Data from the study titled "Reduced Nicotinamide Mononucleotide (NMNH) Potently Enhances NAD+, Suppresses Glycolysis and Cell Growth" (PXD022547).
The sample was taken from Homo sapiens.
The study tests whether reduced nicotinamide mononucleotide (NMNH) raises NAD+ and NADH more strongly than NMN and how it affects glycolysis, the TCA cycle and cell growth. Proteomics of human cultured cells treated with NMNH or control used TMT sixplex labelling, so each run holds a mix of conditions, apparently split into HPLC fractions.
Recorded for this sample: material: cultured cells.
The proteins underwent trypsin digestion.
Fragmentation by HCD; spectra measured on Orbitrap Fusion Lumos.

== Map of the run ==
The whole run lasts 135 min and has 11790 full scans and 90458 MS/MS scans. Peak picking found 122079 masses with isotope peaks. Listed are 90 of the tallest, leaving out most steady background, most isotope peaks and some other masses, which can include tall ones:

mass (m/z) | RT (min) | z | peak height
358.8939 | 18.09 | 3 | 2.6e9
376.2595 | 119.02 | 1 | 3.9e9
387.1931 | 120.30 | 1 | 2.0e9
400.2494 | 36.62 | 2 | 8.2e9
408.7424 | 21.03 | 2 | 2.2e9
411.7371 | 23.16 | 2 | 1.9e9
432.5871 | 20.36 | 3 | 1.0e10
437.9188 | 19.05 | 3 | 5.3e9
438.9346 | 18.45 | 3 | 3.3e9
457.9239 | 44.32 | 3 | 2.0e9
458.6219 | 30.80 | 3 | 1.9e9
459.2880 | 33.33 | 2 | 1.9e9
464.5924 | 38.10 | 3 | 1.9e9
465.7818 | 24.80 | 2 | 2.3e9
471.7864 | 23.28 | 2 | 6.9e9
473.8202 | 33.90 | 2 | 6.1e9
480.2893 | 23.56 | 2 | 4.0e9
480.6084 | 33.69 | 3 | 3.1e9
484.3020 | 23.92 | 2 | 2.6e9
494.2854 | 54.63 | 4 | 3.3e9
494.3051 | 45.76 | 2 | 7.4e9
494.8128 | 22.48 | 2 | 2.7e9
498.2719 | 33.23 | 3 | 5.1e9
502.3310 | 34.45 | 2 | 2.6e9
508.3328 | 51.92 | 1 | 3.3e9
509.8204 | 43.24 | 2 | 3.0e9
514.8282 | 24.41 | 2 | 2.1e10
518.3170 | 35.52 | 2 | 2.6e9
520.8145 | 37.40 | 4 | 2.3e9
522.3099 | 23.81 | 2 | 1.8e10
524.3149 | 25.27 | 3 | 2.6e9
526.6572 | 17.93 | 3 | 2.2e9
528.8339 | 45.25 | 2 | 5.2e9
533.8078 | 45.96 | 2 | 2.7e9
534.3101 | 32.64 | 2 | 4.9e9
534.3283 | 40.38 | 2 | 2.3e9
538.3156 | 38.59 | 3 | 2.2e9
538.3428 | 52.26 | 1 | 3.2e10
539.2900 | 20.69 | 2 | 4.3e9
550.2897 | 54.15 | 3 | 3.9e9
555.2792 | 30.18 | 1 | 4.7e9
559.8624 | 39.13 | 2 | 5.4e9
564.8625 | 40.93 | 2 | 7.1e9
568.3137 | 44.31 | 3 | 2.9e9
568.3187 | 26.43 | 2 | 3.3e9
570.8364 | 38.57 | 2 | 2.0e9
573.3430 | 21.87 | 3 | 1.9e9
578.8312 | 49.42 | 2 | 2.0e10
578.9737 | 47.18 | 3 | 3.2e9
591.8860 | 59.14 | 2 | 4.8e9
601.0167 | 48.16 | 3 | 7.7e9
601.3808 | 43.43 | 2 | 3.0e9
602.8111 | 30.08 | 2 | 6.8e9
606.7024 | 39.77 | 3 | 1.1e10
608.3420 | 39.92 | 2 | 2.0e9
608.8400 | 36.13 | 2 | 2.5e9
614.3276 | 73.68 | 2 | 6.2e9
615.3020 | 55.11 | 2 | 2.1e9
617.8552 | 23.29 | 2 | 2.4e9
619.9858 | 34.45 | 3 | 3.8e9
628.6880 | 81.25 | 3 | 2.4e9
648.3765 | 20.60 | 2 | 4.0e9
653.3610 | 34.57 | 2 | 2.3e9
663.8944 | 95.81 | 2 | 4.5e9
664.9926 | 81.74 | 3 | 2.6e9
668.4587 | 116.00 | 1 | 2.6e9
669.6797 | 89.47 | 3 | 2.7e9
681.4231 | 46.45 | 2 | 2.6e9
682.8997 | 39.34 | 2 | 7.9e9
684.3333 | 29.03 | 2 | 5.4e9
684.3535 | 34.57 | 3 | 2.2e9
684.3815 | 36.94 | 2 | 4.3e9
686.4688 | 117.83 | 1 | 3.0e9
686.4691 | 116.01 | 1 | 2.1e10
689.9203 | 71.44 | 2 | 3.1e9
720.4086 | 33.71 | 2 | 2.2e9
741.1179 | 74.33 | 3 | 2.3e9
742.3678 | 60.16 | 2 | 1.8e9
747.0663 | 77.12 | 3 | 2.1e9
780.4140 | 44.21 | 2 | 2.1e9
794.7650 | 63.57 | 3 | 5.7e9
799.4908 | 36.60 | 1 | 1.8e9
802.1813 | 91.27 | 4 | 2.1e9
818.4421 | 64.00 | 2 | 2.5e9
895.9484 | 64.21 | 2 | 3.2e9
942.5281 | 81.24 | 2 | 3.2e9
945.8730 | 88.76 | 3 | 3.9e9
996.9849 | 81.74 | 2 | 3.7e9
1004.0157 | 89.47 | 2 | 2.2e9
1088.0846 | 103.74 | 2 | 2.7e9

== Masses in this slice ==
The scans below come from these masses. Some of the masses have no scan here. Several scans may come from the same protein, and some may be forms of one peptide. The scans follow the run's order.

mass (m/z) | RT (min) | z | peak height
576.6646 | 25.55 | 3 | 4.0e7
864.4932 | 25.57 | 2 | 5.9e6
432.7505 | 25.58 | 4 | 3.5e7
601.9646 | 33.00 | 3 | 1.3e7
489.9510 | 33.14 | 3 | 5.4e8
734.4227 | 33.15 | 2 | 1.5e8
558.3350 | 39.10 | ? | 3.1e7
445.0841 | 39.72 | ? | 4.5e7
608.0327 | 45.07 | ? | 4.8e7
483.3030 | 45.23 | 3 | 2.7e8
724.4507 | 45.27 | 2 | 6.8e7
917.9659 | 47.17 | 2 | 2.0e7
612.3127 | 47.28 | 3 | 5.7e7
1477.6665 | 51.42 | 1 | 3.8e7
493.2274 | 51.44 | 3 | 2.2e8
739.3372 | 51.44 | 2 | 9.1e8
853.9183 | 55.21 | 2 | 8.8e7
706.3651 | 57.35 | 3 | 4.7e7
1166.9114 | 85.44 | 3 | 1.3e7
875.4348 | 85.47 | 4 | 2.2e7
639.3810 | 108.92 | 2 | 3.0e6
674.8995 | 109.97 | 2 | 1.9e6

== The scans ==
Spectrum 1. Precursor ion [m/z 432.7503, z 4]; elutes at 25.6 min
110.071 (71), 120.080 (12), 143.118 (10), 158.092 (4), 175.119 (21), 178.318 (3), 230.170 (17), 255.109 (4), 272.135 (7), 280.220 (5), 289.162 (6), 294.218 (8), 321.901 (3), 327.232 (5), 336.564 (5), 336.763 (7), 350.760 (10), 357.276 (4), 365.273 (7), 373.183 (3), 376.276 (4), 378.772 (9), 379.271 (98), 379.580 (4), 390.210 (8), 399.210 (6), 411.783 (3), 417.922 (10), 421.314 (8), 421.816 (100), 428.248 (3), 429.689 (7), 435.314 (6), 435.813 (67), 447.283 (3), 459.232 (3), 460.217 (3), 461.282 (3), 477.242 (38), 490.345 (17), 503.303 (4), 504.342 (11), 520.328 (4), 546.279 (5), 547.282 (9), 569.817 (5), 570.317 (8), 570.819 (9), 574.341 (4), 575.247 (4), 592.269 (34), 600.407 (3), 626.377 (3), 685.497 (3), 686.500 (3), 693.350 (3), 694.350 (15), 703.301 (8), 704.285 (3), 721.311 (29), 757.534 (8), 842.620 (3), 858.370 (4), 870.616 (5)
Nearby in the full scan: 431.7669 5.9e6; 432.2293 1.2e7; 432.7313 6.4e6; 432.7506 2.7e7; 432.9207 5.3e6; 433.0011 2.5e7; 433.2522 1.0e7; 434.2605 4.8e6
Peak identities:
mz,ion
175.12,y1 +R
289.16,y2 +N
390.21,y3 +T
477.24,y4 +S
592.27,y5 +D
721.31,y6 +E
858.37,y7 +H
429.69,y7++
294.22,b1++ +[TMT6plex]-K[TMT6plex]
350.76,b2++ +L
757.53,b3 +G
379.27,b3++
870.62,b4 +I
435.81,b4++
504.34,b5++ +H
336.56,b5+++
379.58,b6+++ +E
626.38,b7++ +D
417.92,b7+++
158.09,y1-NH3
272.14,y2-NH3
373.18,y3-NH3
459.23,y4-H2O
460.22,y4-NH3
575.25,y5-NH3
703.30,y6-H2O
704.29,y6-NH3
842.62,a4
428.25,parent-H2O++++
110.07,imm H
230.17,tag ion
Best hit: [TMT6plex]-K[TMT6plex]LGIHEDSTNR
How sure: 99%

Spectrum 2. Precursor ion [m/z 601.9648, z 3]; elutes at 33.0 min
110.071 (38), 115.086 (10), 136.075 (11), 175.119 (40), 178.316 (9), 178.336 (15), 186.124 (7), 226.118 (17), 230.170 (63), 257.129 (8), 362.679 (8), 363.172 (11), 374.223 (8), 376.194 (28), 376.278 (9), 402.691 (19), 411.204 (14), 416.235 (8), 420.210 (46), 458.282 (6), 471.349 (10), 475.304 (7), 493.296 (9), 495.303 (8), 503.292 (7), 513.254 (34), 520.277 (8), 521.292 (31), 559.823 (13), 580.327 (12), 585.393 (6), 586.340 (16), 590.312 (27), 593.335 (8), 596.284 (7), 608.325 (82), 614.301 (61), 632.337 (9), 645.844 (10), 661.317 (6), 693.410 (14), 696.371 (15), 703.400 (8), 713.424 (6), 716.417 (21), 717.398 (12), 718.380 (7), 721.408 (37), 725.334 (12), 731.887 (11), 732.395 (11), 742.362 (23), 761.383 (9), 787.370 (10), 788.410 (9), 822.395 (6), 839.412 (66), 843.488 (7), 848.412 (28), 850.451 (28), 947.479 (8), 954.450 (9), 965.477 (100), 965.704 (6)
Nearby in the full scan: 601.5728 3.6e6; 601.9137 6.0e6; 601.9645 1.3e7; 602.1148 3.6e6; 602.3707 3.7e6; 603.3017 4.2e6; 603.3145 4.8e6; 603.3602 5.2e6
Peak identities:
mz,ion
175.12,y1 +R
376.19,y3 +SN
513.25,y4 +H
257.13,y4++
614.30,y5 +T
742.36,y6 +Q
839.41,y7 +P
420.21,y7++
374.22,b2 +[TMT6plex]-SG
521.29,b3 +F
608.33,b4 +S
721.41,b5 +L
850.45,b6 +E
965.48,b7 +D
725.33,y6-NH3
362.68,y6-H2O++
363.17,y6-NH3++
411.20,y7-H2O++
590.31,b4-H2O
703.40,b5-H2O
493.30,a3
580.33,a4
693.41,a5
226.12,internal PQ
110.07,imm H
230.17,tag ion
Best hit: [TMT6plex]-SGFSLEDPQTHSNR
How sure: 99%

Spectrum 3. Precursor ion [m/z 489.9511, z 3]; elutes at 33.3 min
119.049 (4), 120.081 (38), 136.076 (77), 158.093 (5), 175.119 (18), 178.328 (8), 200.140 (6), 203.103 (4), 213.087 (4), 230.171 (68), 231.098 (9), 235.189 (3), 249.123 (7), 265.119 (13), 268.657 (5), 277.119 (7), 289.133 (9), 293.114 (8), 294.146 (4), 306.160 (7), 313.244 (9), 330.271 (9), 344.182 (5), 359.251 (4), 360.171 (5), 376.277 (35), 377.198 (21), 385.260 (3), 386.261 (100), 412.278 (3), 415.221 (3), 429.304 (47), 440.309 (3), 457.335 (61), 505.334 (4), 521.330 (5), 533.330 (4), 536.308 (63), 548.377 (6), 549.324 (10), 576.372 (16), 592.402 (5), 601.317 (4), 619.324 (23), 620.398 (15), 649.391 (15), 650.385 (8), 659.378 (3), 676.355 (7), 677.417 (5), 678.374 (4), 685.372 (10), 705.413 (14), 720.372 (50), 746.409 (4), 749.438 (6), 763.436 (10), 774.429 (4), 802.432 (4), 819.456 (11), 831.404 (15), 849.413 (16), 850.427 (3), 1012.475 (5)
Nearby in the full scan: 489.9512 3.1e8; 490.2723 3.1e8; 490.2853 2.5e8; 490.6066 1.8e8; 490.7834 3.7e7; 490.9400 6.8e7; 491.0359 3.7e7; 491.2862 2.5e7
Peak identities:
mz,ion
376.28,y1 +K[TMT6plex]
536.31,y2 +C[Carbamidomethyl]
268.66,y2++
649.39,y3 +L
763.44,y4 +N
429.30,b2 +AK[TMT6plex]
576.37,b3 +F
705.41,b4 +E
819.46,b5 +N
359.25,y1-NH3
746.41,y4-NH3
412.28,b2-NH3
802.43,b5-NH3
548.38,a3
677.42,a4
120.08,imm F
230.17,tag ion
Best hit: AK[TMT6plex]FENLC[Carbamidomethyl]K[TMT6plex]
How sure: 99%

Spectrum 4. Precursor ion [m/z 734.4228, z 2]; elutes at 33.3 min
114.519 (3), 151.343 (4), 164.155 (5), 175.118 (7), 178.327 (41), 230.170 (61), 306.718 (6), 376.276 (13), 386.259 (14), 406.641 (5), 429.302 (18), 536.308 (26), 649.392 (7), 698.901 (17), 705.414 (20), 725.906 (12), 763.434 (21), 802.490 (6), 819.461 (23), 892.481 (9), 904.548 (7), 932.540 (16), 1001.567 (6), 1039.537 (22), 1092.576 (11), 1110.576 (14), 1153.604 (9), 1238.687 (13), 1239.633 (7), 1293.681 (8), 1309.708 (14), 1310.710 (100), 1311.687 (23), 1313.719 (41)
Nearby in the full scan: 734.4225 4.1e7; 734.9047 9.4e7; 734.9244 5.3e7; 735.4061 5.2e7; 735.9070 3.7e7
The same neutral mass as scan 3, at another charge and at about the same time. Recurring here: that scan's b2, b4, b5, y1, y2, y3 and y4.
Peak identities:
mz,ion
376.28,y1 +K[TMT6plex]
536.31,y2 +C[Carbamidomethyl]
649.39,y3 +L
763.43,y4 +N
892.48,y5 +E
1039.54,y6 +F
698.90,y7++ +K[TMT6plex]
429.30,b2 +AK[TMT6plex]
705.41,b4 +FE
819.46,b5 +N
932.54,b6 +L
1092.58,b7 +C[Carbamidomethyl]
904.55,a6
725.91,parent-NH3++
230.17,tag ion
Best hit: AK[TMT6plex]FENLC[Carbamidomethyl]K[TMT6plex]
How sure: 99%

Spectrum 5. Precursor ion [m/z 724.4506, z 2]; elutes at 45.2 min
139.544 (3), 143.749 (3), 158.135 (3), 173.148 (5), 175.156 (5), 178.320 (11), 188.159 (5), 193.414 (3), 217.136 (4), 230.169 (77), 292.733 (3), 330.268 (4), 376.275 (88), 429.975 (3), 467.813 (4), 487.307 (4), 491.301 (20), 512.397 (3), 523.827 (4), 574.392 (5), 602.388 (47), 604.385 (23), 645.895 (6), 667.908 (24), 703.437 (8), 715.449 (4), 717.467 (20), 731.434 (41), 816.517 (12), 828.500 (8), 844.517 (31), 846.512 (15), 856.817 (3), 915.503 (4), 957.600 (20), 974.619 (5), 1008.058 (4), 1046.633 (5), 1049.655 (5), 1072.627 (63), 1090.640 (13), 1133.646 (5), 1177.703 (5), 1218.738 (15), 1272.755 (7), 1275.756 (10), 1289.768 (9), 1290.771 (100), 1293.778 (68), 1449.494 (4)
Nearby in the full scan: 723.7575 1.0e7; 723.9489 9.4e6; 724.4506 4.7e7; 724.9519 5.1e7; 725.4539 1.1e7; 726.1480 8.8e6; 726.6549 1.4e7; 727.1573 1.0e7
Peak identities:
mz,ion
376.28,y1 +K[TMT6plex]
491.30,y2 +D
604.39,y3 +L
717.47,y4 +I
846.51,y5 +E
667.91,y7++ +MK[TMT6plex]
602.39,b3 +LMK[TMT6plex]
731.43,b4 +E
844.52,b5 +I
957.60,b6 +L
1072.63,b7 +D
828.50,y5-H2O
217.14,a2
574.39,a3
703.44,a4
816.52,a5
715.45,parent-H2O++
487.31,internal K[TMT6plex]E
230.17,tag ion
Best hit: LMK[TMT6plex]EILDK[TMT6plex]
How sure: 99%

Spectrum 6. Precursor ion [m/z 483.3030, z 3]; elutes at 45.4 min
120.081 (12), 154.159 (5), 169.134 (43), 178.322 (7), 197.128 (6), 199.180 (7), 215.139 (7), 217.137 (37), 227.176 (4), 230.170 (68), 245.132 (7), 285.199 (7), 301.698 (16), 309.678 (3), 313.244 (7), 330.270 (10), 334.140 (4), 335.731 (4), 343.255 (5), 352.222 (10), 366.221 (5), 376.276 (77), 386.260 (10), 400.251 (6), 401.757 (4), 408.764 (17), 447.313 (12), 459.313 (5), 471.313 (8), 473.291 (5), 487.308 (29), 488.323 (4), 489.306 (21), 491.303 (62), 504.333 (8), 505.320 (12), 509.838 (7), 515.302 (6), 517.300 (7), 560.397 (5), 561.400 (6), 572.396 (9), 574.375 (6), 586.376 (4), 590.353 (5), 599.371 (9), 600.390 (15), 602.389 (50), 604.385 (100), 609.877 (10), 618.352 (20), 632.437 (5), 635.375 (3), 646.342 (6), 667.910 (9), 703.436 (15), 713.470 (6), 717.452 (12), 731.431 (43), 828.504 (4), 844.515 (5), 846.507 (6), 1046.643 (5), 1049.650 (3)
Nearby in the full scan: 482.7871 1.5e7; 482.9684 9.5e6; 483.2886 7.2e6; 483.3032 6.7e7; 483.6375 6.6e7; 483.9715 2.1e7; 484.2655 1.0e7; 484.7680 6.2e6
The same neutral mass as scan 5, at another charge and at about the same time. The peaks in common include scan 5's b3, b4, b5, y1, y2, y3, y5 and y7++.
Peak identities:
mz,ion
376.28,y1 +K[TMT6plex]
491.30,y2 +D
604.39,y3 +L
846.51,y5 +EI
667.91,y7++ +MK[TMT6plex]
245.13,b2 +LM
602.39,b3 +K[TMT6plex]
301.70,b3++
731.43,b4 +E
366.22,b4++
844.52,b5 +I
473.29,y2-H2O
586.38,y3-H2O
828.50,y5-H2O
217.14,a2
703.44,a4
199.18,internal IL-CO
227.18,internal IL
459.31,internal K[TMT6plex]E-CO
487.31,internal K[TMT6plex]E
489.31,internal MK[TMT6plex]
600.39,internal K[TMT6plex]EI
618.35,internal MK[TMT6plex]E
230.17,tag ion
Best hit: LMK[TMT6plex]EILDK[TMT6plex]
How sure: 99%

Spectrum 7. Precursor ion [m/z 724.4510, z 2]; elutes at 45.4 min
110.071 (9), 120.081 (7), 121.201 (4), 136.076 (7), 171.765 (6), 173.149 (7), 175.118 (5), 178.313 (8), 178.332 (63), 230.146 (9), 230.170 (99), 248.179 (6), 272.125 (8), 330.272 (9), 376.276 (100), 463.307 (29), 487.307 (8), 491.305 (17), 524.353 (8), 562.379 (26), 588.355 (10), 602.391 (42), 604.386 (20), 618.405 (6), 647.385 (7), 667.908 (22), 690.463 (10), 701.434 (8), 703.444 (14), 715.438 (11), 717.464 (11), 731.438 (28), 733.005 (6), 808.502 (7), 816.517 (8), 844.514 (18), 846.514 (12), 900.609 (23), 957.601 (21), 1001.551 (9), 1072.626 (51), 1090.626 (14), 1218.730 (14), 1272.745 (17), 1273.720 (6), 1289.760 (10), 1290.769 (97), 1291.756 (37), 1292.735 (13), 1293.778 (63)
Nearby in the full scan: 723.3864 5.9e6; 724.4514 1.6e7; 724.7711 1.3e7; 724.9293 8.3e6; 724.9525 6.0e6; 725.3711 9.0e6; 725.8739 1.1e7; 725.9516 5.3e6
Same neutral mass as scan 6, in a different charge state and at about the same time. Shared peaks include scan 6's b3, b4, b5, y1, y2, y3, y5 and y7++.
Peak identities:
mz,ion
376.28,y1 +K[TMT6plex]
491.31,y2 +D
604.39,y3 +L
717.46,y4 +I
846.51,y5 +E
667.91,y7++ +MK[TMT6plex]
602.39,b3 +LMK[TMT6plex]
731.44,b4 +E
844.51,b5 +I
957.60,b6 +L
1072.63,b7 +D
816.52,a5
715.44,parent-H2O++
230.17,tag ion
Best hit: LMK[TMT6plex]EILDK[TMT6plex]
How sure: 99%

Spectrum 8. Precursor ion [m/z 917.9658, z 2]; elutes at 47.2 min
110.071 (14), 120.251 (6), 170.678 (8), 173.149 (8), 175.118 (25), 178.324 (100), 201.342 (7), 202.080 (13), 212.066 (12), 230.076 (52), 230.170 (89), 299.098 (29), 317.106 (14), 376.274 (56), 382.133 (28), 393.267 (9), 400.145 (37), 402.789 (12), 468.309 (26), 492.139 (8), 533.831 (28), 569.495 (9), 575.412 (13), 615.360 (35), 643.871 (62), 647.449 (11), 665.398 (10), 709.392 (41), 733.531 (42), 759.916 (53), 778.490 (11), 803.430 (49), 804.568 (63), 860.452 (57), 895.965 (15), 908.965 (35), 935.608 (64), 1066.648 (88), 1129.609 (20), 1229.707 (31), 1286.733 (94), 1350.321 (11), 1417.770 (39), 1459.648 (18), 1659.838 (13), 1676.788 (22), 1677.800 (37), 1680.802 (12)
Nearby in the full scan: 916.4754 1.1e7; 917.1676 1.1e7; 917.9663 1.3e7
Peak identities:
mz,ion
376.27,y1 +K[TMT6plex]
733.53,y2 +K[TMT6plex]
804.57,y3 +A
935.61,y4 +M
1066.65,y5 +M
1229.71,y6 +Y
615.36,y6++
1286.73,y7 +G
643.87,y7++
1417.77,y8 +M
709.39,y8++
759.92,y9++ +T
803.43,y10++ +S
860.45,y11++ +N
230.08,b2 +DN
317.11,b3 +S
1459.65,b11
212.07,b2-H2O
299.10,b3-H2O
400.15,b4-H2O
202.08,a2
908.97,parent-H2O++
230.17,tag ion
Best hit: DNSTMGYMMAK[TMT6plex]K[TMT6plex]
How sure: 99%

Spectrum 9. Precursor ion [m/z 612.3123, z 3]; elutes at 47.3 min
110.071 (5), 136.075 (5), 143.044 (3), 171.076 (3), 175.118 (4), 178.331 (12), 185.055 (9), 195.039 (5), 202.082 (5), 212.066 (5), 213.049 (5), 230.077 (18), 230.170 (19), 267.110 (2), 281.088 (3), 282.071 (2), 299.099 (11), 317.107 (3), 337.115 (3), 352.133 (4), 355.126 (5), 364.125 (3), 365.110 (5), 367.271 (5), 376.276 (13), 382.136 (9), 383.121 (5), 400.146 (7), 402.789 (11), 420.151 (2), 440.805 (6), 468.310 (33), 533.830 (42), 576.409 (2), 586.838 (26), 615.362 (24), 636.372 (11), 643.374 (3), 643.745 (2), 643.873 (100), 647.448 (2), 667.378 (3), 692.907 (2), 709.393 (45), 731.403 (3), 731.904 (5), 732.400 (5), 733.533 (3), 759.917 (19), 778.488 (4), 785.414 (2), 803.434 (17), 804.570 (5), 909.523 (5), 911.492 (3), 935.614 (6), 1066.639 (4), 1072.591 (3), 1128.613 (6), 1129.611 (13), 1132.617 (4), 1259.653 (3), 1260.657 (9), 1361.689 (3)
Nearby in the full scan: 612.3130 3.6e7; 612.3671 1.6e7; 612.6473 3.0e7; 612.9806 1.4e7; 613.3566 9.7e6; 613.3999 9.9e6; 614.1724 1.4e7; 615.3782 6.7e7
The same neutral mass as scan 8, in a different charge state and at about the same time. The peaks in common include that scan's y2, y3, y4, y6++, y7++, y8++, y9++ and y10++.
Peak identities:
mz,ion
376.28,y1 +K[TMT6plex]
733.53,y2 +K[TMT6plex]
367.27,y2++
804.57,y3 +A
402.79,y3++
935.61,y4 +M
468.31,y4++
533.83,y5++ +M
615.36,y6++ +Y
643.87,y7++ +G
709.39,y8++ +M
759.92,y9++ +T
803.43,y10++ +S
230.08,b2 +DN
317.11,b3 +S
212.07,b2-H2O
213.05,b2-NH3
299.10,b3-H2O
400.15,b4-H2O
202.08,a2
352.13,internal MGY
136.08,imm Y
230.17,tag ion
Best hit: DNSTMGYMMAK[TMT6plex]K[TMT6plex]
How sure: 99%

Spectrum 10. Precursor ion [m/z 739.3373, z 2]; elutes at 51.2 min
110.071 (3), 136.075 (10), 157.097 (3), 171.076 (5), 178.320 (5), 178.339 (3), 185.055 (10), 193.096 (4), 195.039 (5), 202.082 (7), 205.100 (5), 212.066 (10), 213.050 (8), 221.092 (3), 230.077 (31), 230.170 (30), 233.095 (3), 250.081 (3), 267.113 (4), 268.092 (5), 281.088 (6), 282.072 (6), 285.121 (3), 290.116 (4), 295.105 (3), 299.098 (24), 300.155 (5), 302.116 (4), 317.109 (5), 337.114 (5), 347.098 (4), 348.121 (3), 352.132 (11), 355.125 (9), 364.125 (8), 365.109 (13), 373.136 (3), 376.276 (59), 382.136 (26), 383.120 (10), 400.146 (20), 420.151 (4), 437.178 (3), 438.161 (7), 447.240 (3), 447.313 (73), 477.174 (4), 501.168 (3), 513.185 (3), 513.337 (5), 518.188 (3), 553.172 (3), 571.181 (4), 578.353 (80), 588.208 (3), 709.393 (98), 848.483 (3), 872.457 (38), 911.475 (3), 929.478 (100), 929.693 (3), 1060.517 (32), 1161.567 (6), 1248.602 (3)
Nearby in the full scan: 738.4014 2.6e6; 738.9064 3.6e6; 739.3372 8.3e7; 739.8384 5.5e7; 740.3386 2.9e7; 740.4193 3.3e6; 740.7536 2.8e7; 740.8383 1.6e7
Relative to scan 9, this peptide measures about 357.26 Da lighter. The peaks in common include scan 9's b2, b3 and y1. Moved by the same mass: that scan's y3 to 447.31 (y2 here), y4 to 578.35 (y3 here).
Peak identities:
mz,ion
376.28,y1 +K[TMT6plex]
447.31,y2 +A
578.35,y3 +M
709.39,y4 +M
872.46,y5 +Y
929.48,y6 +G
1060.52,y7 +M
1161.57,y8 +T
1248.60,y9 +S
230.08,b2 +DN
317.11,b3 +S
212.07,b2-H2O
213.05,b2-NH3
299.10,b3-H2O
400.15,b4-H2O
588.21,b6-H2O
202.08,a2
193.10,internal GY-CO
205.10,internal TM-CO
221.09,internal GY
233.10,internal TM
290.12,internal TMG
352.13,internal MGY
136.08,imm Y
230.17,tag ion
Best hit: DNSTMGYMMAK[TMT6plex]
How sure: 99%

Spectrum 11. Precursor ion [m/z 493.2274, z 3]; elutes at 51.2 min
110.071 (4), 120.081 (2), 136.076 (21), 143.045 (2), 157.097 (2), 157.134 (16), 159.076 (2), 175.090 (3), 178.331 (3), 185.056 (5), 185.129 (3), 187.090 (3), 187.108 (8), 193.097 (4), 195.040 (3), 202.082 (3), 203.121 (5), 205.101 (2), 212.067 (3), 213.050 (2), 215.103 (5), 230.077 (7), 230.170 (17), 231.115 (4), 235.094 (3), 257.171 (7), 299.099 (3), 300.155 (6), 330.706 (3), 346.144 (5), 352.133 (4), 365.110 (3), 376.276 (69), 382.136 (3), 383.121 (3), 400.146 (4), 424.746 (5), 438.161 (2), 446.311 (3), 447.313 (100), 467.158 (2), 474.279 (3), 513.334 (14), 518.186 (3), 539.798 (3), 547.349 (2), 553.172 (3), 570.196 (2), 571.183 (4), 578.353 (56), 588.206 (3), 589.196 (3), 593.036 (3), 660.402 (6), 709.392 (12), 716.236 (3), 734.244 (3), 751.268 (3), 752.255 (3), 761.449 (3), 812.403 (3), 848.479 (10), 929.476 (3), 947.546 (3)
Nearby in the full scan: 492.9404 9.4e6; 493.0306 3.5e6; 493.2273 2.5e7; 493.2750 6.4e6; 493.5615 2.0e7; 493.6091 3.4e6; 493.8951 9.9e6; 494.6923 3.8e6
The same neutral mass as scan 10, in a different charge state and at about the same time. The peaks in common include that scan's b2, y1, y2, y3, y4 and y6.
Peak identities:
mz,ion
376.28,y1 +K[TMT6plex]
447.31,y2 +A
578.35,y3 +M
709.39,y4 +M
929.48,y6 +GY
230.08,b2 +DN
212.07,b2-H2O
213.05,b2-NH3
299.10,b3-H2O
400.15,b4-H2O
588.21,b6-H2O
589.20,b6-NH3
751.27,b7-H2O
752.26,b7-NH3
202.08,a2
352.13,internal MGY
136.08,imm Y
230.17,tag ion
Best hit: DNSTMGYMMAK[TMT6plex]
How sure: 99%

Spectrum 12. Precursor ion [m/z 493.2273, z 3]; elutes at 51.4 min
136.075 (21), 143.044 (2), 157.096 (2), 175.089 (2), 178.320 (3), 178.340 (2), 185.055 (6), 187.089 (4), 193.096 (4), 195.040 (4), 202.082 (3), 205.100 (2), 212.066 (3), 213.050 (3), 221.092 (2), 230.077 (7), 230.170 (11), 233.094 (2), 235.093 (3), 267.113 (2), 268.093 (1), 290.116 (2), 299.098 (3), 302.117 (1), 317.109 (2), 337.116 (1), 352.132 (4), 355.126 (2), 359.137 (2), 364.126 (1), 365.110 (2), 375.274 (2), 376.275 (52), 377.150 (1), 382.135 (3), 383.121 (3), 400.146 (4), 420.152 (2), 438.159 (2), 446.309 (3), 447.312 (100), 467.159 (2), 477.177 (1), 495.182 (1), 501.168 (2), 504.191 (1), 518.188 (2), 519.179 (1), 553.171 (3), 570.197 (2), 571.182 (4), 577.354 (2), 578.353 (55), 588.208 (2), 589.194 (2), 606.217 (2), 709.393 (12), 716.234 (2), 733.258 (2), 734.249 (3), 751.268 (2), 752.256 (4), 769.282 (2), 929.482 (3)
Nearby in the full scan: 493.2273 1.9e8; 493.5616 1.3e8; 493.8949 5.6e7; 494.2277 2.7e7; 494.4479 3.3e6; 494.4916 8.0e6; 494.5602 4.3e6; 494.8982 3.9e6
Same neutral mass as scan 10, in a different charge state and at about the same time. The peaks in common include that scan's b2, b3, y1, y2, y3, y4 and y6.
Peak identities:
mz,ion
376.28,y1 +K[TMT6plex]
447.31,y2 +A
578.35,y3 +M
709.39,y4 +M
929.48,y6 +GY
230.08,b2 +DN
317.11,b3 +S
606.22,b6 +TMG
769.28,b7 +Y
212.07,b2-H2O
213.05,b2-NH3
299.10,b3-H2O
400.15,b4-H2O
588.21,b6-H2O
589.19,b6-NH3
751.27,b7-H2O
752.26,b7-NH3
202.08,a2
193.10,internal GY-CO
205.10,internal TM-CO
221.09,internal GY
233.09,internal TM
290.12,internal TMG
352.13,internal MGY
377.15,internal STMG
136.08,imm Y
230.17,tag ion
Best hit: DNSTMGYMMAK[TMT6plex]
How sure: 99%

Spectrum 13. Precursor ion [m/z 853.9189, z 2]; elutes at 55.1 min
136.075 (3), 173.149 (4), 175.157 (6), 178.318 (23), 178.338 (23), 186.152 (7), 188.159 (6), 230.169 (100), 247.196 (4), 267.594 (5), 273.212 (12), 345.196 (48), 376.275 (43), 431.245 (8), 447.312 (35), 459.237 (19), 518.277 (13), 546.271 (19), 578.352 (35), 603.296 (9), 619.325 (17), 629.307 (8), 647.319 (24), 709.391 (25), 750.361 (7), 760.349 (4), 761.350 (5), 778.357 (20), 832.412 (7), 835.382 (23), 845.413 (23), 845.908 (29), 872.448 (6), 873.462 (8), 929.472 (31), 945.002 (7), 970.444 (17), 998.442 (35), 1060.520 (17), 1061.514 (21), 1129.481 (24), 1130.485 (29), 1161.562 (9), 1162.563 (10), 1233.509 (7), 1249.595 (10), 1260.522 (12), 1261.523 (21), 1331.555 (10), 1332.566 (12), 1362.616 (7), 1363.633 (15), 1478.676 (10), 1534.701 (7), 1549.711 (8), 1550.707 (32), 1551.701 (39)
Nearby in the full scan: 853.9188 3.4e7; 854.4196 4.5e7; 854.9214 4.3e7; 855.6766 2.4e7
Against scan 11, the neutral mass is about 229.16 Da heavier. Shared peaks include scan 11's y1, y2, y3, y4 and y6. Moved by the same mass: scan 11's b2 to 459.24.
Peak identities:
mz,ion
376.28,y1 +K[TMT6plex]
447.31,y2 +A
578.35,y3 +M
709.39,y4 +M
872.45,y5 +Y
929.47,y6 +G
1060.52,y7 +M
1161.56,y8 +T
345.20,b1 +[TMT6plex]-D
459.24,b2 +N
546.27,b3 +S
647.32,b4 +T
778.36,b5 +M
835.38,b6 +G
998.44,b7 +Y
1129.48,b8 +M
1260.52,b9 +M
1331.56,b10 +A
629.31,b4-H2O
760.35,b5-H2O
431.25,a2
518.28,a3
619.33,a4
750.36,a5
970.44,a7
136.08,imm Y
230.17,tag ion
1061.51,y7 iso1
1130.49,b8 iso1
1162.56,y8 iso1
1332.57,b10 iso1
Best hit: [TMT6plex]-DNSTMGYMMAK[TMT6plex]
How sure: 99%

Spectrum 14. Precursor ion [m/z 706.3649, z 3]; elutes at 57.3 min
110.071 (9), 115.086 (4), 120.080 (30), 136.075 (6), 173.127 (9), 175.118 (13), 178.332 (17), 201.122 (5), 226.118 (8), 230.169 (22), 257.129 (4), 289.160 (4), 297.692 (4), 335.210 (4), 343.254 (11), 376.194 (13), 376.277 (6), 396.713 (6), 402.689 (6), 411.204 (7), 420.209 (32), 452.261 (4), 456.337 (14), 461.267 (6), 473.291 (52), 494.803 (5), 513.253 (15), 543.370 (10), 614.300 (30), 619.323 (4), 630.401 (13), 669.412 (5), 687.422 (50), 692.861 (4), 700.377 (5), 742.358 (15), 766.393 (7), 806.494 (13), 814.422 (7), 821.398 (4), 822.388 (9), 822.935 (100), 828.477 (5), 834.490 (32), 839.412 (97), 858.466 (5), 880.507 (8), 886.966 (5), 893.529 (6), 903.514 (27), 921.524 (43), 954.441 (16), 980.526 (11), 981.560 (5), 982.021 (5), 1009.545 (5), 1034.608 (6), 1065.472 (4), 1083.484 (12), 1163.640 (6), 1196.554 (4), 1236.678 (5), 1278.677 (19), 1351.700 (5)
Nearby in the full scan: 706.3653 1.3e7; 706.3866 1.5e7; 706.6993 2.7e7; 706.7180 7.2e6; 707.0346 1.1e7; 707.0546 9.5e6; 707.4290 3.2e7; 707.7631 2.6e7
Compared with scan 2, the neutral mass is about 313.20 Da heavier. Recurring here: that scan's y1, y3, y4, y4++, y5, y6, y7 and y7++. Shifted by that mass: scan 2's b2 to 687.42 (b5 here), b3 to 834.49 (b6 here), b4 to 921.52 (b7 here), b5 to 1034.61 (b8 here), b6 to 1163.64 (b9 here).
Peak identities:
mz,ion
175.12,y1 +R
289.16,y2 +N
376.19,y3 +S
513.25,y4 +H
257.13,y4++
614.30,y5 +T
742.36,y6 +Q
839.41,y7 +P
420.21,y7++
954.44,y8 +D
1083.48,y9 +E
1196.55,y10 +L
343.25,b1 +[TMT6plex]-L
456.34,b2 +L
543.37,b3 +S
630.40,b4 +S
687.42,b5 +G
834.49,b6 +F
921.52,b7 +S
1034.61,b8 +L
1163.64,b9 +E
1278.68,b10 +D
821.40,y7-H2O
822.39,y7-NH3
411.20,y7-H2O++
1065.47,y9-H2O
669.41,b5-H2O
903.51,b7-H2O
806.49,a6
893.53,a7
173.13,internal LS-CO
201.12,internal LS
226.12,internal PQ
110.07,imm H
120.08,imm F
230.17,tag ion
Best hit: [TMT6plex]-LLSSGFSLEDPQTHSNR
How sure: 99%

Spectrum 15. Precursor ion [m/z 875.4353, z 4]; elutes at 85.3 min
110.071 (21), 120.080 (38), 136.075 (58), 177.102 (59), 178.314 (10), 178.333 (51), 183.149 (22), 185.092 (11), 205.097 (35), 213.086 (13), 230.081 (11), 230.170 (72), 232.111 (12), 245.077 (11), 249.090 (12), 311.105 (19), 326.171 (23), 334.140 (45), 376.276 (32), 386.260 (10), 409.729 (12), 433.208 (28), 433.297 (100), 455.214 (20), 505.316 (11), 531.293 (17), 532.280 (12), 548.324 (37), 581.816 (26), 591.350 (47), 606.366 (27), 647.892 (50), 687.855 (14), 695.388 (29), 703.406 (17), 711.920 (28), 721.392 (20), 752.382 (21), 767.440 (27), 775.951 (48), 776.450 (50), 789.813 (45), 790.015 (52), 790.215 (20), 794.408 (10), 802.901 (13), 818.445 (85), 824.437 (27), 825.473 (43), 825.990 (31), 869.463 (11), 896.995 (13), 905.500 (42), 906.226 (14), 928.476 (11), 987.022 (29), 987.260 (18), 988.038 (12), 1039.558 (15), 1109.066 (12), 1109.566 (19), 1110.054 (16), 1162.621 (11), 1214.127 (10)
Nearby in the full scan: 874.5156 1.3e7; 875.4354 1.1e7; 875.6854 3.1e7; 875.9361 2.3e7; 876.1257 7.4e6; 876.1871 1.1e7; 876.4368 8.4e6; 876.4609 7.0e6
Peak identities:
mz,ion
376.28,y1 +K[TMT6plex]
433.30,y2 +G
548.32,y3 +D
695.39,y4 +F
824.44,y5 +E
591.35,y6++ +K[TMT6plex]
647.89,y7++ +L
711.92,y8++ +Q
775.95,y9++ +Q
905.50,y11++ +C[Carbamidomethyl]V
1109.07,y14++ +DEY
1214.13,y16++ +PI
205.10,b2 +GF
334.14,b3 +E
433.21,b4 +V
532.28,b5 +V
531.29,y3-NH3
703.41,y8-NH3++
767.44,y9-NH3++
897.00,y11-NH3++
177.10,a2
245.08,internal DE
249.09,internal M[Oxidation]T
311.11,internal YM[Oxidation]
326.17,internal PID
455.21,internal EPID
120.08,imm F
136.08,imm Y
230.17,tag ion
776.45,y9++ iso1
1109.57,y14++ iso1
Best hit: GFEVVYM[Oxidation]TEPIDEYC[Carbamidomethyl]VQQLK[TMT6plex]EFDGK[TMT6plex]
How sure: 98%

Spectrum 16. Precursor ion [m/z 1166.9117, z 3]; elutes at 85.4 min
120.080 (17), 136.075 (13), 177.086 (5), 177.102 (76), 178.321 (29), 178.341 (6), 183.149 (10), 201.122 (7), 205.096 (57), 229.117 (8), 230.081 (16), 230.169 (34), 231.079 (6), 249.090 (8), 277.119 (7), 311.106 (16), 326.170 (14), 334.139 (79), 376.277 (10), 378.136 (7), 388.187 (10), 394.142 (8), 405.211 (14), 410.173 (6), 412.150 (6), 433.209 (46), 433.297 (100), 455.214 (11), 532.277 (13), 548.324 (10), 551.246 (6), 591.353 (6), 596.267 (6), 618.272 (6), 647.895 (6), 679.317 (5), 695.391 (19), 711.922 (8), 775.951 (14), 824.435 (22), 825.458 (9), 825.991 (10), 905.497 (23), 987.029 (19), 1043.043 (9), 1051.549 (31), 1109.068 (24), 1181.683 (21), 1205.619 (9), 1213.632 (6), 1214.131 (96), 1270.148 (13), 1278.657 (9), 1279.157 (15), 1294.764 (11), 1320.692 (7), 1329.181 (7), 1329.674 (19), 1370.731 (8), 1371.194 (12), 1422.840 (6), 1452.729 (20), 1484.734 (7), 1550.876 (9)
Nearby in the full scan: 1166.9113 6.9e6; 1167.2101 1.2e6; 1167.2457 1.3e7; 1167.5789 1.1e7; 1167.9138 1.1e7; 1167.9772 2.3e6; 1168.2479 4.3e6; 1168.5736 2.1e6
Same neutral mass as scan 15, in a different charge state and at about the same time. The peaks in common include that scan's y5, y6++, y7++, y8++, y9++, y11++, y14++ and y16++.
Peak identities:
mz,ion
376.28,y1 +K[TMT6plex]
433.30,y2 +G
548.32,y3 +D
695.39,y4 +F
824.44,y5 +E
1181.68,y6 +K[TMT6plex]
591.35,y6++
1294.76,y7 +L
647.90,y7++
1422.84,y8 +Q
711.92,y8++
1550.88,y9 +Q
775.95,y9++
905.50,y11++ +C[Carbamidomethyl]V
987.03,y12++ +Y
1051.55,y13++ +E
1109.07,y14++ +D
1214.13,y16++ +PI
1278.66,y17++ +E
1329.18,y18++ +T
205.10,b2 +GF
334.14,b3 +E
433.21,b4 +V
532.28,b5 +V
1043.04,y13-NH3++
1205.62,y16-NH3++
1270.15,y17-NH3++
177.10,a2
405.21,a4
201.12,internal EV-CO
229.12,internal EV
231.08,internal M[Oxidation]T-H2O
249.09,internal M[Oxidation]T
277.12,internal FE
311.11,internal YM[Oxidation]
326.17,internal PID
378.14,internal M[Oxidation]TE
410.17,internal VYM[Oxidation]
455.21,internal EPID
618.27,internal PIDEY
120.08,imm F
136.08,imm Y
230.17,tag ion
1279.16,y17++ iso1
1329.67,y18++ iso1
Best hit: GFEVVYM[Oxidation]TEPIDEYC[Carbamidomethyl]VQQLK[TMT6plex]EFDGK[TMT6plex]
How sure: 99%

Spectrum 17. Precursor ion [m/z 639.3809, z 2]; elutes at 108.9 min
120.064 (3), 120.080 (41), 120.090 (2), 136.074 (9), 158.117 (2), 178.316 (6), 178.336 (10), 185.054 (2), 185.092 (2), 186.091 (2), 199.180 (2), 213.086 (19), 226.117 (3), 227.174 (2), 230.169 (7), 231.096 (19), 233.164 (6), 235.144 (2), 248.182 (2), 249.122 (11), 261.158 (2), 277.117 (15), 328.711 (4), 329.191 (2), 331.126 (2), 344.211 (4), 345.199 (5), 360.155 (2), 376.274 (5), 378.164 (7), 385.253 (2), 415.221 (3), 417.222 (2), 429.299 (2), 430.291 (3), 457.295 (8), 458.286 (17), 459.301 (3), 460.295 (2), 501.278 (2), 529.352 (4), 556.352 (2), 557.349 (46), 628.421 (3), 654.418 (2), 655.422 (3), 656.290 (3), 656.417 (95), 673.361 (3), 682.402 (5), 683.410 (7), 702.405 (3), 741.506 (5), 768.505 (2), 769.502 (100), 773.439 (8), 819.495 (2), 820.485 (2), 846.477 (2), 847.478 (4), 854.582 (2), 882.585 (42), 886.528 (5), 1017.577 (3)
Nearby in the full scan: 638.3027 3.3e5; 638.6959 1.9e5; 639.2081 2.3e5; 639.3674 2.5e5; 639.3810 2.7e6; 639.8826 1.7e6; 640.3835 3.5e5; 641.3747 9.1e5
Peak identities:
mz,ion
120.06,y1 +T
820.49,y7
345.20,b1 +[TMT6plex]-D
458.29,b2 +L
557.35,b3 +V
656.42,b4 +V
769.50,b5 +L
882.59,b6 +L
231.10,y2-H2O
378.16,y3-H2O
430.29,a2
529.35,a3
628.42,a4
741.51,a5
199.18,internal LL-CO
227.17,internal LL
233.16,internal LF-CO
249.12,internal FE-CO
261.16,internal LF
277.12,internal FE
120.08,imm F
230.17,tag ion
Best hit: [TMT6plex]-DLVVLLFET
How sure: 99%

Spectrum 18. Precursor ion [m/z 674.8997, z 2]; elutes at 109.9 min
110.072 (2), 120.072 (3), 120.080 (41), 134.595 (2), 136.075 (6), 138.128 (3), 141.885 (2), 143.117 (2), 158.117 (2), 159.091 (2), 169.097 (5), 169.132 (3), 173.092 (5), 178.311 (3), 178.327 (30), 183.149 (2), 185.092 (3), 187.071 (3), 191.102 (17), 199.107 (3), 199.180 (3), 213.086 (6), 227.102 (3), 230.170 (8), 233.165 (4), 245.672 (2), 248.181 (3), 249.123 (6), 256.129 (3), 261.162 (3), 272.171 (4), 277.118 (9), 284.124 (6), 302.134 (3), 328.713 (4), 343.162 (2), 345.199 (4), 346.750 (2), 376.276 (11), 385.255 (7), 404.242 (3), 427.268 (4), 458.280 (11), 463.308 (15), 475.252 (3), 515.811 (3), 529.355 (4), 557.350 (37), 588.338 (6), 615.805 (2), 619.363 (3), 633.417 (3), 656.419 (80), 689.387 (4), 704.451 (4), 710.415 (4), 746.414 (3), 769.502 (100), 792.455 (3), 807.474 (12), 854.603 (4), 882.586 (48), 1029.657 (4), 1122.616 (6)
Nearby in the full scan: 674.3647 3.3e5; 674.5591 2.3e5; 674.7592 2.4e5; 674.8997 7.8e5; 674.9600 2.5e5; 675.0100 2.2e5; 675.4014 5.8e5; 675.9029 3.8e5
Compared with scan 17, the neutral mass is about 71.04 Da heavier. The peaks in common include scan 17's b1, b2, b3, b4, b5 and b6. Shifted by that mass: scan 17's y1 to 191.10 (y2 here).
Peak identities:
mz,ion
191.10,y2 +TA
792.46,y7
345.20,b1 +[TMT6plex]-D
458.28,b2 +L
557.35,b3 +V
656.42,b4 +V
769.50,b5 +L
882.59,b6 +L
1029.66,b7 +F
173.09,y2-H2O
302.13,y3-H2O
529.36,a3
233.17,internal LF-CO
249.12,internal FE-CO
261.16,internal LF
277.12,internal FE
120.08,imm F
230.17,tag ion
Best hit: [TMT6plex]-DLVVLLFETA
How sure: 99%

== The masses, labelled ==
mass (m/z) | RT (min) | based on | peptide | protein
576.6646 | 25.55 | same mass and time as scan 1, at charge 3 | [TMT6plex]-K[TMT6plex]LGIHEDSTNR | HSP90AB1
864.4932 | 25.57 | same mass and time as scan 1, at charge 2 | [TMT6plex]-K[TMT6plex]LGIHEDSTNR | HSP90AB1
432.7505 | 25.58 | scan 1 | [TMT6plex]-K[TMT6plex]LGIHEDSTNR | HSP90AB1
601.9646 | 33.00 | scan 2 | [TMT6plex]-SGFSLEDPQTHSNR | HSP90AB1
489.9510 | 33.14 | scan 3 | AK[TMT6plex]FENLC[Carbamidomethyl]K[TMT6plex] | HSP90AB1 (or a close relative)
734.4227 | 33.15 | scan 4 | AK[TMT6plex]FENLC[Carbamidomethyl]K[TMT6plex] | HSP90AB1 (or a close relative)
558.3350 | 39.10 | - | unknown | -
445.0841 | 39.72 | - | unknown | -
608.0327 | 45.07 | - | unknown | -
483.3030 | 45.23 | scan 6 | LMK[TMT6plex]EILDK[TMT6plex] | HSP90AB1 (or a close relative)
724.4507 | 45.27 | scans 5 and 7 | LMK[TMT6plex]EILDK[TMT6plex] | HSP90AB1 (or a close relative)
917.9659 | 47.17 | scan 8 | DNSTMGYMMAK[TMT6plex]K[TMT6plex] | HSP90AB1 (or a close relative)
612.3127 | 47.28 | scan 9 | DNSTMGYMMAK[TMT6plex]K[TMT6plex] | HSP90AB1 (or a close relative)
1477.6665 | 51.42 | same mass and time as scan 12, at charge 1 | DNSTMGYMMAK[TMT6plex] | HSP90AB1 (or a close relative)
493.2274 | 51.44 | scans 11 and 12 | DNSTMGYMMAK[TMT6plex] | HSP90AB1 (or a close relative)
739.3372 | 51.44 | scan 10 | DNSTMGYMMAK[TMT6plex] | HSP90AB1 (or a close relative)
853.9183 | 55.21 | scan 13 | [TMT6plex]-DNSTMGYMMAK[TMT6plex] | HSP90AB1 (or a close relative)
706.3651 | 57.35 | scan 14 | [TMT6plex]-LLSSGFSLEDPQTHSNR | HSP90AB1
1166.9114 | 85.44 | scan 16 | GFEVVYM[Oxidation]TEPIDEYC[Carbamidomethyl]VQQLK[TMT6plex]EFDGK[TMT6plex] | HSP90AB1 (or a close relative)
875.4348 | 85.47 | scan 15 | GFEVVYM[Oxidation]TEPIDEYC[Carbamidomethyl]VQQLK[TMT6plex]EFDGK[TMT6plex] | HSP90AB1 (or a close relative)
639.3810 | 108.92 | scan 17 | [TMT6plex]-DLVVLLFET | HSP90AB1 (or a close relative)
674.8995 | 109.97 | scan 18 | [TMT6plex]-DLVVLLFETA | HSP90AB1 (or a close relative)

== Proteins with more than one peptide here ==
- Scans 1, 2, 3, 4, 5, 6, 7, 8, 9, 10, 11, 12, 13, 14, 15, 16, 17 and 18: 10 peptides of Heat shock protein HSP 90-beta (HSP90AB1, P08238). These scans cover residues 438-448, 507-531, 558-573, 613-624 and 653-679 of its 724 residues. 7 of the peptides could also come from a close relative.